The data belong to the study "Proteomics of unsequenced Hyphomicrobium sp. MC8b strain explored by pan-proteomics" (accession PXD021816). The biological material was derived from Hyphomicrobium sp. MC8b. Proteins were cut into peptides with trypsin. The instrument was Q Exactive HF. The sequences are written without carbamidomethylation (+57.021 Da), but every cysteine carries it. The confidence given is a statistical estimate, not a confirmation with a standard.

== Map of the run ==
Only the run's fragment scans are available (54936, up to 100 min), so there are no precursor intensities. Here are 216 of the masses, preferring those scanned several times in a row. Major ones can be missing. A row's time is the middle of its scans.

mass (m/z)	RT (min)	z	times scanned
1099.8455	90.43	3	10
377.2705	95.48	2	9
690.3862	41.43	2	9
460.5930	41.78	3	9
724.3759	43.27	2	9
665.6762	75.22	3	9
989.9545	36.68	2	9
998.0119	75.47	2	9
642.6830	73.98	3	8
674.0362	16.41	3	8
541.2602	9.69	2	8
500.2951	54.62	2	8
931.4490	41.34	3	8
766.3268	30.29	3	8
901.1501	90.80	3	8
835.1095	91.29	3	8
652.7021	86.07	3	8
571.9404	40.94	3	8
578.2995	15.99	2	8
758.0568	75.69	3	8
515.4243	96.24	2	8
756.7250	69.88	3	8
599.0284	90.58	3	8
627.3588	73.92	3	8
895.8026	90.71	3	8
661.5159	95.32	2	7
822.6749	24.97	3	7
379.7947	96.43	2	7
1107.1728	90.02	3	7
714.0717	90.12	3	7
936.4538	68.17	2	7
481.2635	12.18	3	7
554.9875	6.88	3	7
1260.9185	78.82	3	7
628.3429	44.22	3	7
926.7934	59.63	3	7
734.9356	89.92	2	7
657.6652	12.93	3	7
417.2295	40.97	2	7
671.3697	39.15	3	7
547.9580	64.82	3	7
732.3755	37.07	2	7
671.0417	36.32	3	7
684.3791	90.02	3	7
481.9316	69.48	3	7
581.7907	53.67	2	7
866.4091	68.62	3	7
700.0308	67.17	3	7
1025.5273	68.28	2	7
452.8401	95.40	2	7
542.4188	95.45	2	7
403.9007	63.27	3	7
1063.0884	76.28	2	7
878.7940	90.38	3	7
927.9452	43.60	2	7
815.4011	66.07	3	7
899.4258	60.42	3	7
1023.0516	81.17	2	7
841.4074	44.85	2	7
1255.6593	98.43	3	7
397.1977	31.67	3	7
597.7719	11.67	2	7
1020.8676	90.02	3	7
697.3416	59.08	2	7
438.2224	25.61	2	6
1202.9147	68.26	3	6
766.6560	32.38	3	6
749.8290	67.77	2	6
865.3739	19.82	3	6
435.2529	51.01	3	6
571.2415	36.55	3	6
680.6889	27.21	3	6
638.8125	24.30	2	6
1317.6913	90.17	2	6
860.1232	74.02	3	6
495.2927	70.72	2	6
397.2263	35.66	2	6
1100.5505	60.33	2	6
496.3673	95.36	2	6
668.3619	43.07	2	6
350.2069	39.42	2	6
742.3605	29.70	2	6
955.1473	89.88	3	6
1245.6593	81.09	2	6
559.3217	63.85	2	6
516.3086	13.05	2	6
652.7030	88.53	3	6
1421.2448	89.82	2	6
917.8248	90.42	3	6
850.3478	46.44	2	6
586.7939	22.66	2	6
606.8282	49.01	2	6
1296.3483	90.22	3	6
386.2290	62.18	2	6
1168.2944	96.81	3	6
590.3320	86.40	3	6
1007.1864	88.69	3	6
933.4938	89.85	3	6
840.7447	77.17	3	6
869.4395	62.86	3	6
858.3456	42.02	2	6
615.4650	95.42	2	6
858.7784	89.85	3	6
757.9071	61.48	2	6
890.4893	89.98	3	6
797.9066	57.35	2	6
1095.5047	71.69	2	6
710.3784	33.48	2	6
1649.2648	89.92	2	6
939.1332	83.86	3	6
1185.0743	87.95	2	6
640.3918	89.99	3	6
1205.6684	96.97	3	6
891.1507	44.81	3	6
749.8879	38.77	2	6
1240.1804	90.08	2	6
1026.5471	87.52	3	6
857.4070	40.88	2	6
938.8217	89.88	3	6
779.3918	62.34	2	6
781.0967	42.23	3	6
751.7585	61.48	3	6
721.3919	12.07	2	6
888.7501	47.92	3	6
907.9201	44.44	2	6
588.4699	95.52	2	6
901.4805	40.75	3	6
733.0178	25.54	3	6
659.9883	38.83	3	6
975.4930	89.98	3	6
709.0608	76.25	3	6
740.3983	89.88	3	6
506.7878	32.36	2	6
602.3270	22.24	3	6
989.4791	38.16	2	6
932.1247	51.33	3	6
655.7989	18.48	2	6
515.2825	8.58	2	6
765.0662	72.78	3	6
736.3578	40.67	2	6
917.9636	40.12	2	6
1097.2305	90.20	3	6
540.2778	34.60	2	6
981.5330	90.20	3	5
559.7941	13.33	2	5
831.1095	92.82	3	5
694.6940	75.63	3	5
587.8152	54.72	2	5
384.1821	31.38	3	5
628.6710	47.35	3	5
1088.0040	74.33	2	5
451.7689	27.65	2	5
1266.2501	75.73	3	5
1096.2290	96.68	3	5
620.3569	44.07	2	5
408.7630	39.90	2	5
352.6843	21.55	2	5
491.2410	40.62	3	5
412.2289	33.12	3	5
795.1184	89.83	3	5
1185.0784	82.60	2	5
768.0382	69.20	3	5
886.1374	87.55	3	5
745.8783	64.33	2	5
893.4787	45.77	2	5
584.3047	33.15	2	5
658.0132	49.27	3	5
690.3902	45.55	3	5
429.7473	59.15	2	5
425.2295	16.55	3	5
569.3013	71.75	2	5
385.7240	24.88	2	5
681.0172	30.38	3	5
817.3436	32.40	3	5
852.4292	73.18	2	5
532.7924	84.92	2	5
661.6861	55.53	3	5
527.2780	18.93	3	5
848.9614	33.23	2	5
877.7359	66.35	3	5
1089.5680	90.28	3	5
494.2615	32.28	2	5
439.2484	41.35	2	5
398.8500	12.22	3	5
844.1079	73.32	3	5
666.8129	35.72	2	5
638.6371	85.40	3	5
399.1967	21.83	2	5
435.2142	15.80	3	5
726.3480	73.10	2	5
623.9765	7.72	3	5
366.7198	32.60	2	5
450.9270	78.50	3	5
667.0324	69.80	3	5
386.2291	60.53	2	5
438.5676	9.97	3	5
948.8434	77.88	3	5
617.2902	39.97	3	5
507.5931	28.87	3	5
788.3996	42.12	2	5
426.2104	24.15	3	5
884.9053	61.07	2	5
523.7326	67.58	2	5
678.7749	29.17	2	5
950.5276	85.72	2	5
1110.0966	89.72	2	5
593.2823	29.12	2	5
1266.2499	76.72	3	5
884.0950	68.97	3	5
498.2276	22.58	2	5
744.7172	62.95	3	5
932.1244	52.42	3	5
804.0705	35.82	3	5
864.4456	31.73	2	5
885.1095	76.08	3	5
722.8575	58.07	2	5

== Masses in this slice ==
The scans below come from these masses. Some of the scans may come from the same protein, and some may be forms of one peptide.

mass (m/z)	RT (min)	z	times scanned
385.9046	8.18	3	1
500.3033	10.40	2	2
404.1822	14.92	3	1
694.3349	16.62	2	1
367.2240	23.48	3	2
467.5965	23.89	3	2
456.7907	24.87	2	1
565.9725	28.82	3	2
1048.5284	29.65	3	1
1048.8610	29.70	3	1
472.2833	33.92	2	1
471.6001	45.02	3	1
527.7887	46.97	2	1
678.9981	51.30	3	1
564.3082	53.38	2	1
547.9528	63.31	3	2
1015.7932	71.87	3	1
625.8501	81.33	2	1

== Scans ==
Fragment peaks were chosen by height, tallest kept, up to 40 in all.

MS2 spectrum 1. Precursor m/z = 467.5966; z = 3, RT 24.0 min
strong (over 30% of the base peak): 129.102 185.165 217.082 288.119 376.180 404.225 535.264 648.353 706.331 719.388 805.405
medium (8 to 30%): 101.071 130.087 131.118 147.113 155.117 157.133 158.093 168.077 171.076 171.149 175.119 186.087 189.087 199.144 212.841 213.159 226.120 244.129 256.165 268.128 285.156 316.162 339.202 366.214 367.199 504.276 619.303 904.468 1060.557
Interpreted peaks: y(1) 147.113, y(3) 376.180, y(4) 504.276, y(5) 619.303, y(6) 706.331, y(7) 805.405, y(8) 904.468, y(10) 1060.557, b(2) 213.159, y(1)-18 129.102, y(1)-17 130.087, y(2)-18 244.129, a(2) 185.165, int GVV 256.165, int QGV 285.156, imm Q 101.071
Candidates, best first:
* VLQGVVVSDKNDK (prob. 0.99)
Protein: Small ribosomal subunit protein uS17 (rpsQ, A0A1I7NCU6, Hyphomicrobium facile)

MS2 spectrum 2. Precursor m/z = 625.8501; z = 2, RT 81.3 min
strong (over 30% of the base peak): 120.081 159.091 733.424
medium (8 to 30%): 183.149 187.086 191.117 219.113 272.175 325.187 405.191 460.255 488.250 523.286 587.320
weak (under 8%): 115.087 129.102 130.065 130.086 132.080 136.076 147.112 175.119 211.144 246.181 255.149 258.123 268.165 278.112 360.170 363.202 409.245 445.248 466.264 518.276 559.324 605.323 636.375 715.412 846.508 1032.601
Interpreted peaks: y(1) 147.112, y(2) 246.181, y(3) 409.245, y(4) 466.264, y(5) 523.286, y(6) 636.375, y(7) 733.424, y(8) 846.508, b(2) 219.113, b(3) 405.191, b(4) 518.276, y(1)-18 129.102, y(1)-17 130.086, a(2) 191.117, int IP-28 183.149, int IP 211.144, int AW 258.123, int PLG 268.165, int GGY 278.112, int PLGG 325.187, int PLGGY 488.250, int PLGGYV 587.320, imm F 120.081, imm Y 136.076, imm W 159.091
Candidates, best first:
* FAWIPLGGYVK (prob. 0.99)
Protein: Zinc metalloprotease (SAMN04488557_2036, A0A1I7NFW4, Hyphomicrobium facile)

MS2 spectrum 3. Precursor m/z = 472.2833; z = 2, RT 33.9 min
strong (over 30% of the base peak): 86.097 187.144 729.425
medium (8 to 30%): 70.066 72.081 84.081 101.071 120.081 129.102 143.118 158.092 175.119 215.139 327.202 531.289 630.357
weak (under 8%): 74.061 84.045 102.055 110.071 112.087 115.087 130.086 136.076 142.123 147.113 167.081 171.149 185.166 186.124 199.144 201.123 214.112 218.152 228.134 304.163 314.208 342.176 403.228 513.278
Interpreted peaks: y(1) 175.119, y(2) 304.163, y(3) 403.228, y(4) 531.289, y(5) 630.357, y(6) 729.425, b(2) 215.139, b(3) 314.208, y(1)-17 158.092, y(4)-18 513.278, a(1) 74.061, a(2) 187.144, int VV-28 171.149, int VV 199.144, int VQ 228.134, int VVQ 327.202, imm V 72.081, imm E-18 84.045, imm L/I 86.097, imm Q 101.071, imm E 102.055, imm R-17 112.087
Candidates, best first:
* TIVVQVER (prob. 0.99)
Protein: Small ribosomal subunit protein uS17 (rpsQ, A0A1I7NCU6, Hyphomicrobium facile)

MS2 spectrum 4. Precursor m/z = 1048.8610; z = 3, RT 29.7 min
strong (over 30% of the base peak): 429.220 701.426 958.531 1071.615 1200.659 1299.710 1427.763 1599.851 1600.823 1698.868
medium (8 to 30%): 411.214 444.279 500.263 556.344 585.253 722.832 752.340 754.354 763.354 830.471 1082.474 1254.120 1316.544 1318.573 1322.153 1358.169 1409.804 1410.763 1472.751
Interpreted peaks: y(4) 444.279, y(6) 701.426, y(7) 830.471, y(23)(2+) 1322.153, b(3) 429.220, b(4) 500.263, b(6) 752.340, b(3)-18 411.214
Candidates, best first:
* KYHAHDEQNSFKVGDQVSIEETRPISK as its M+2 isotope (prob. 0.55)
* another sequence or form (prob. 0.45)
Protein: Small ribosomal subunit protein uS17 (rpsQ, A0A1I7NCU6, Hyphomicrobium facile), if the peptide is right

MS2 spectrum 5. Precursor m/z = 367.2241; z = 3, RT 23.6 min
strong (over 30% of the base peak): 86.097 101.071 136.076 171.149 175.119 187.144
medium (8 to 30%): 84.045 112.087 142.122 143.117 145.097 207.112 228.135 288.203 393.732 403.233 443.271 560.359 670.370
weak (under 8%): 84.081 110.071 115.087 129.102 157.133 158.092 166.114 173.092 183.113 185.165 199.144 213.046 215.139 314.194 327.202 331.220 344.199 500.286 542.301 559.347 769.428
Interpreted peaks: y(1) 175.119, y(2) 331.220, y(2)(2+) 166.114, y(5)(2+) 344.199, y(6)(2+) 393.732, y(7)(2+) 443.271, b(2) 215.139, y(1)-17 158.092, y(2)-17 314.194, y(4)-17 542.301, y(6)-17 769.428, a(2) 187.144, int VV-28 171.149, int VV 199.144, int VQ 228.135, int VVQ 327.202, imm E-18 84.045, imm L/I 86.097, imm Q 101.071, imm R-17 112.087
Candidates, best first:
* TIVVQVERR (prob. 0.99)
Protein: Small ribosomal subunit protein uS17 (rpsQ, A0A1I7NCU6, Hyphomicrobium facile)

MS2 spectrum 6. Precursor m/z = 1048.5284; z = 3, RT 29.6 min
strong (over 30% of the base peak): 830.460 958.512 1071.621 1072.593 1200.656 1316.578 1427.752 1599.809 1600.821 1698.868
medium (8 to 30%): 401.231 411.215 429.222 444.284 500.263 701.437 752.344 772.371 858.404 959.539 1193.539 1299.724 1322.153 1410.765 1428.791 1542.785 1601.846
Interpreted peaks: y(4) 444.284, y(6) 701.437, y(7) 830.460, y(9) 1072.593, y(23)(2+) 1322.153, b(3) 429.222, b(4) 500.263, b(6) 752.344, y(17)-17(2+) 958.512, b(3)-18 411.215, a(3) 401.231
Candidates, best first:
* KYHAHDEQNSFKVGDQVSIEETRPISK as its M+1 isotope (prob. 0.90)
Protein: Small ribosomal subunit protein uS17 (rpsQ, A0A1I7NCU6, Hyphomicrobium facile)

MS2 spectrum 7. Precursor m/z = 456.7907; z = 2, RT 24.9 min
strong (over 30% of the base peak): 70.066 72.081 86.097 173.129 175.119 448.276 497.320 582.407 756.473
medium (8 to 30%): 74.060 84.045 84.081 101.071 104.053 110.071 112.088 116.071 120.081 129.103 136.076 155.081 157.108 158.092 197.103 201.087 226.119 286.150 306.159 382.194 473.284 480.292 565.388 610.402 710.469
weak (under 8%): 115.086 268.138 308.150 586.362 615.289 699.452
Interpreted peaks: y(1) 175.119, y(4) 473.284, y(5) 586.362, y(6) 699.452, y(7) 756.473, b(5) 497.320, b(6) 610.402, y(1)-18 157.108, y(1)-17 158.092, y(2)-17 286.150, b(2)-17 197.103, b(5)-17 480.292, a(6) 582.407, prec-17(2+) 448.276, imm Q-17 84.045, imm L/I 86.097, imm Q 101.071, imm R-17 112.088
Candidates, best first:
* RGLIGIQR (prob. 0.99)
Protein: Zinc metalloprotease (SAMN04488557_2036, A0A1I7NFW4, Hyphomicrobium facile)

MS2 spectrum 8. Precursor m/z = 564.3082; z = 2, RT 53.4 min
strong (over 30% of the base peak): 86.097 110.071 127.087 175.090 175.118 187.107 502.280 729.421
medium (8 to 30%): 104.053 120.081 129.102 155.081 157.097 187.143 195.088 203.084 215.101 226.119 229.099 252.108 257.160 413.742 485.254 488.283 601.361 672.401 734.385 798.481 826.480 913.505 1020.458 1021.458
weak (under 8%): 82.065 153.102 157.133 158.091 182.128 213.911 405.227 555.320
Interpreted peaks: y(1) 175.118, y(4) 488.283, y(5) 601.361, y(6) 672.401, y(7) 729.421, y(8) 826.480, y(8)(2+) 413.742, y(9) 913.505, b(2) 215.101, y(1)-17 158.091, y(8)-17(2+) 405.227, a(2) 187.107, int PGA 226.119, imm L/I 86.097
Candidates, best first:
* DVSPGALAIER (prob. 0.99)
Protein: Bifunctional protein GlmU (glmU, A0A1I7NV43, Hyphomicrobium facile)

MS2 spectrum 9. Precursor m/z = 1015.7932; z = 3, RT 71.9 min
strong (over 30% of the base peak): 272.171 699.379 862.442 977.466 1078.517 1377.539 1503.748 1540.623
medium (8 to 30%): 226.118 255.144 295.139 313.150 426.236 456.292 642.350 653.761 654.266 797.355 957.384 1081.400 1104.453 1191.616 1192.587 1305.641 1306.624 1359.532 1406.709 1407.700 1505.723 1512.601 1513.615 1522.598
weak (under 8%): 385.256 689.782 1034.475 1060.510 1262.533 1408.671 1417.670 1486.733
Interpreted peaks: no assignments
Candidates, best first: not identified

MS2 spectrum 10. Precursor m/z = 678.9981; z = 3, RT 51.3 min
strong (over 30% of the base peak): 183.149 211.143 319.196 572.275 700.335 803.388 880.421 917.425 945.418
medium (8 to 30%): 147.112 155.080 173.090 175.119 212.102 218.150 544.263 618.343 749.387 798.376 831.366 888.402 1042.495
Interpreted peaks: y(1) 147.112, y(2) 218.150, y(3) 319.196, y(6) 618.343, y(7) 749.387, y(8) 880.421, b(5) 572.275, b(6) 700.335, b(7) 831.366, b(8) 888.402, b(9) 945.418, a(9) 917.425, int GP 155.080, int TA 173.090, int PI-28 183.149, int PI 211.143, int GGP 212.102, int PIMMA 544.263
Candidates, best first:
* RQSAEQMGGPIMMAEVTAK (prob. 0.99)
Protein: Zinc metalloprotease (SAMN04488557_2036, A0A1I7NFW4, Hyphomicrobium facile)

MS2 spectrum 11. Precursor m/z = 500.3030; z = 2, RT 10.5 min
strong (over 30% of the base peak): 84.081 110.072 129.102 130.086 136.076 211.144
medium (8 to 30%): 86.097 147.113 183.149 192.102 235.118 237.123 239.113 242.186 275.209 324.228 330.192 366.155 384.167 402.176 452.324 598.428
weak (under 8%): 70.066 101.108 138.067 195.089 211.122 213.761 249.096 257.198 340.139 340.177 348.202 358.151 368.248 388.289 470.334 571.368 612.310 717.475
Interpreted peaks: y(1) 147.113, y(2) 275.209, y(3) 388.289, y(5) 598.428, y(6)(2+) 368.248, b(3) 402.176, b(5) 612.310, y(1)-18 129.102, y(1)-17 130.086, y(2)-18 257.198, b(3)-18 384.167, a(2) 237.123, int PL-28 183.149, int PL 211.144, int HP 235.118, int TH 239.113, int LK 242.186, int PLL 324.228, int HPL 348.202, int PLLK 452.324, imm P 70.066, imm K-17 84.081, imm L/I 86.097, imm K 101.108, imm H 110.072, imm Y 136.076
Candidates, best first:
* YTHPLLKK (prob. 0.98)
Protein: Small ribosomal subunit protein uS17 (rpsQ, A0A1I7NCU6, Hyphomicrobium facile)

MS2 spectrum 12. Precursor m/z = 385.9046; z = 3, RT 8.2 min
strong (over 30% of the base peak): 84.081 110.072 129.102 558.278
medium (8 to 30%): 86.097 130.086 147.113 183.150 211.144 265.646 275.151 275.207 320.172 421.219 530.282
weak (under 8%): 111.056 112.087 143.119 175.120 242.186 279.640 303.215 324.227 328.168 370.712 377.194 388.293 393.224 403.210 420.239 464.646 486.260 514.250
Relative to scan 11, the neutral mass is about 156.10 Da heavier. Shared peaks include scan 11's y(1), y(2) and y(3). Moved by the same mass: that scan's b(3) to 558.278 (b(4) here).
Interpreted peaks: y(1) 147.113, y(2) 275.207, y(3) 388.293, b(2) 320.172, b(3) 421.219, b(4) 558.278, b(4)(2+) 279.640, b(5)(2+) 328.168, y(1)-18 129.102, y(1)-17 130.086, b(3)-18 403.210, a(3) 393.224, a(4) 530.282, int PL-28 183.150, int PL 211.144, int LK 242.186, int PLL 324.227, imm K-17 84.081, imm L/I 86.097, imm H 110.072, imm R-17 112.087
Candidates, best first:
* RYTHPLLKK (prob. 0.99)
Protein: Small ribosomal subunit protein uS17 (rpsQ, A0A1I7NCU6, Hyphomicrobium facile)

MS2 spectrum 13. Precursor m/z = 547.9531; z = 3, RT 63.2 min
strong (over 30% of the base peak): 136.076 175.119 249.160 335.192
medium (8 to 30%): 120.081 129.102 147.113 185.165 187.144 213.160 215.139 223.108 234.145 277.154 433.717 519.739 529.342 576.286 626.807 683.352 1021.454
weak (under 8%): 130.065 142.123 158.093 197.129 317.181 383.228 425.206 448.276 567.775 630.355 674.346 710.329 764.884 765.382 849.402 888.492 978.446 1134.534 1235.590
Interpreted peaks: y(1) 175.119, y(5) 710.329, y(6)(2+) 433.717, y(8)(2+) 519.739, y(9)(2+) 576.286, y(10)(2+) 626.807, y(11)(2+) 683.352, y(12)(2+) 764.884, b(2) 277.154, y(1)-17 158.093, y(6)-17 849.402, y(6)-17(2+) 425.206, y(8)-17 1021.454, y(9)-17 1134.534, y(9)-17(2+) 567.775, y(10)-17 1235.590, y(11)-18(2+) 674.346, a(2) 249.160, int LT-28 187.144, int LT-18 197.129, int LT 215.139, imm F 120.081, imm Y 136.076, y(12)(2+) isotope 765.382
Candidates, best first:
* LYLTIGDRFQMER (prob. 0.99)
Protein: Glucose sorbosone dehydrogenase (HYPDE_32883, N0B407, Hyphomicrobium denitrificans)

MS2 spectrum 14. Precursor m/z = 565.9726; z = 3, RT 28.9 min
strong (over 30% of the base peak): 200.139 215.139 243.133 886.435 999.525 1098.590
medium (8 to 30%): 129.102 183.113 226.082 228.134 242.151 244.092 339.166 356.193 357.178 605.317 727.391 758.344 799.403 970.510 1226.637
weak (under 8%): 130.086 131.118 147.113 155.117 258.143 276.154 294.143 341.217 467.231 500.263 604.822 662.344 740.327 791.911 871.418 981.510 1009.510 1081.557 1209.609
Interpreted peaks: no assignments
Candidates, best first: no reliable match

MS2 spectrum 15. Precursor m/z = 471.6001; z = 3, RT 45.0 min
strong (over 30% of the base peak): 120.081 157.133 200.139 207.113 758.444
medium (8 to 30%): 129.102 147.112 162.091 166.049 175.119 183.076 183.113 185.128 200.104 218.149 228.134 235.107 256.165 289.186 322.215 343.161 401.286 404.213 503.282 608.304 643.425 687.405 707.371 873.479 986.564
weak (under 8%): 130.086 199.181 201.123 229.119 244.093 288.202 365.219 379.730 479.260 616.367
Interpreted peaks: y(1) 175.119, y(2) 288.202, y(3) 401.286, y(6) 643.425, y(6)(2+) 322.215, y(7) 758.444, y(7)(2+) 379.730, y(8) 873.479, y(9) 986.564, b(2) 200.104, b(2)-17 183.076
Candidates, best first:
* AQNLLDDGGKIIR (prob. 0.99)
Protein: Glucose sorbosone dehydrogenase (HYPDE_32883, N0B407, Hyphomicrobium denitrificans)

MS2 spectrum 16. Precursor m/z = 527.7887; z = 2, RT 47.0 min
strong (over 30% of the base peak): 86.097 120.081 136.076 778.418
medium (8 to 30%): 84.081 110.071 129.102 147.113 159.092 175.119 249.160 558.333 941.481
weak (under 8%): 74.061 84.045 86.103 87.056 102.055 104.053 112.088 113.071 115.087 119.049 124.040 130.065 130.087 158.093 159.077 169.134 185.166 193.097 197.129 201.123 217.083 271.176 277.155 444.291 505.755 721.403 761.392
Interpreted peaks: y(1) 175.119, y(4) 444.291, y(5) 558.333, y(6) 721.403, y(7) 778.418, y(8) 941.481, b(2) 277.155, y(1)-17 158.093, y(2)-17 271.176, y(7)-17 761.392, a(2) 249.160, imm L/I 86.097, imm N 87.056, imm R-17 112.088, imm Y 136.076
Candidates, best first:
* LYGYNGVIR (prob. 0.98)
Protein: Sterol desaturase/sphingolipid hydroxylase, fatty acid hydroxylase superfamily (SAMN04488557_3246, A0A1I7NSM4, Hyphomicrobium facile)

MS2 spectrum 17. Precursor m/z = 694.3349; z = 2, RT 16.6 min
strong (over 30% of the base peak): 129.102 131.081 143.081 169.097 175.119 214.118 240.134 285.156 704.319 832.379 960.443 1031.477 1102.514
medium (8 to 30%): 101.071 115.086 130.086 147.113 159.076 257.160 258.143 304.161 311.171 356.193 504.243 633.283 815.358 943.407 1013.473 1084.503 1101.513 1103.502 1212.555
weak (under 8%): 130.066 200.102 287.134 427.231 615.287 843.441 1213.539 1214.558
Interpreted peaks: y(1) 147.113, y(7) 843.441, y(9) 1101.513, b(2) 159.076, b(3) 287.134, y(1)-18 129.102, y(1)-17 130.086, y(2)-18 258.143, y(9)-17 1084.503, y(10)-17 1212.555, a(2) 131.081, imm Q 101.071
Candidates, best first:
* SAQEERPGWAEK (prob. 0.90)
Protein: Bifunctional protein GlmU (glmU, A0A1I7NV43, Hyphomicrobium facile)

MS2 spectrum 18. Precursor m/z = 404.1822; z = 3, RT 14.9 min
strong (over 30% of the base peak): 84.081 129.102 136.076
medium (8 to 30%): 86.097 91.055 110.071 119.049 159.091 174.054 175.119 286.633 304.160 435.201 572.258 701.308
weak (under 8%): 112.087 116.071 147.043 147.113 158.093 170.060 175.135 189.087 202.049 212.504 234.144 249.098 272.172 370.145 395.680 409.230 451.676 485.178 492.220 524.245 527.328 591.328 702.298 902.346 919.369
Interpreted peaks: no assignments
Candidates, best first: no confident match

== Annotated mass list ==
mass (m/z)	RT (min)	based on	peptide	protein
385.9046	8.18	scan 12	RYTHPLLKK	rpsQ
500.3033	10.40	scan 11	YTHPLLKK	rpsQ
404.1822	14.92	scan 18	unassigned	-
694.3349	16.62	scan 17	SAQEERPGWAEK	glmU
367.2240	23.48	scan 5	TIVVQVERR	rpsQ
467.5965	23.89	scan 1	VLQGVVVSDKNDK	rpsQ
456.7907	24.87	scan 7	RGLIGIQR	Zinc metalloprotease (A0A1I7NFW4)
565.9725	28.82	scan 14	unassigned	-
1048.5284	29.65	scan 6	KYHAHDEQNSFKVGDQVSIEETRPISK as its M+1 isotope	rpsQ
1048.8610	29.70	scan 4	KYHAHDEQNSFKVGDQVSIEETRPISK as its M+2 isotope (uncertain)	rpsQ, if the peptide is right
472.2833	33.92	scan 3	TIVVQVER	rpsQ
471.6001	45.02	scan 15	AQNLLDDGGKIIR	Glucose sorbosone dehydrogenase (N0B407)
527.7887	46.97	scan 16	LYGYNGVIR	Sterol desaturase/sphingolipid hydroxylase, fatty acid hydroxylase superfamily (A0A1I7NSM4)
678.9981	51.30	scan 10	RQSAEQMGGPIMMAEVTAK	Zinc metalloprotease (A0A1I7NFW4)
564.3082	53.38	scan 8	DVSPGALAIER	glmU
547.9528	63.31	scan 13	LYLTIGDRFQMER	Glucose sorbosone dehydrogenase (N0B407)
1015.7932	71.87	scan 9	unassigned	-
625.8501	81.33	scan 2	FAWIPLGGYVK	Zinc metalloprotease (A0A1I7NFW4)

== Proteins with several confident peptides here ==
- Scans 1, 3, 5, 6, 11 and 12: 6 peptides of Small ribosomal subunit protein uS17 (rpsQ, A0A1I7NCU6, Hyphomicrobium facile). These scans cover residues 5-34 and 41-67 of its 76 residues. Scan 4 may belong here too.
- Scans 2, 7 and 10: 3 peptides of Zinc metalloprotease (SAMN04488557_2036, A0A1I7NFW4, Hyphomicrobium facile). These scans cover residues 68-78, 224-231 and 274-292 of its 380 residues.
- Scans 8 and 17: 2 peptides of Bifunctional protein GlmU (glmU, A0A1I7NV43, Hyphomicrobium facile). These scans cover residues 418-440 of its 454 residues.
- Scans 13 and 15: 2 peptides of Glucose sorbosone dehydrogenase (HYPDE_32883, N0B407, Hyphomicrobium denitrificans). These scans cover residues 194-219 of its 414 residues.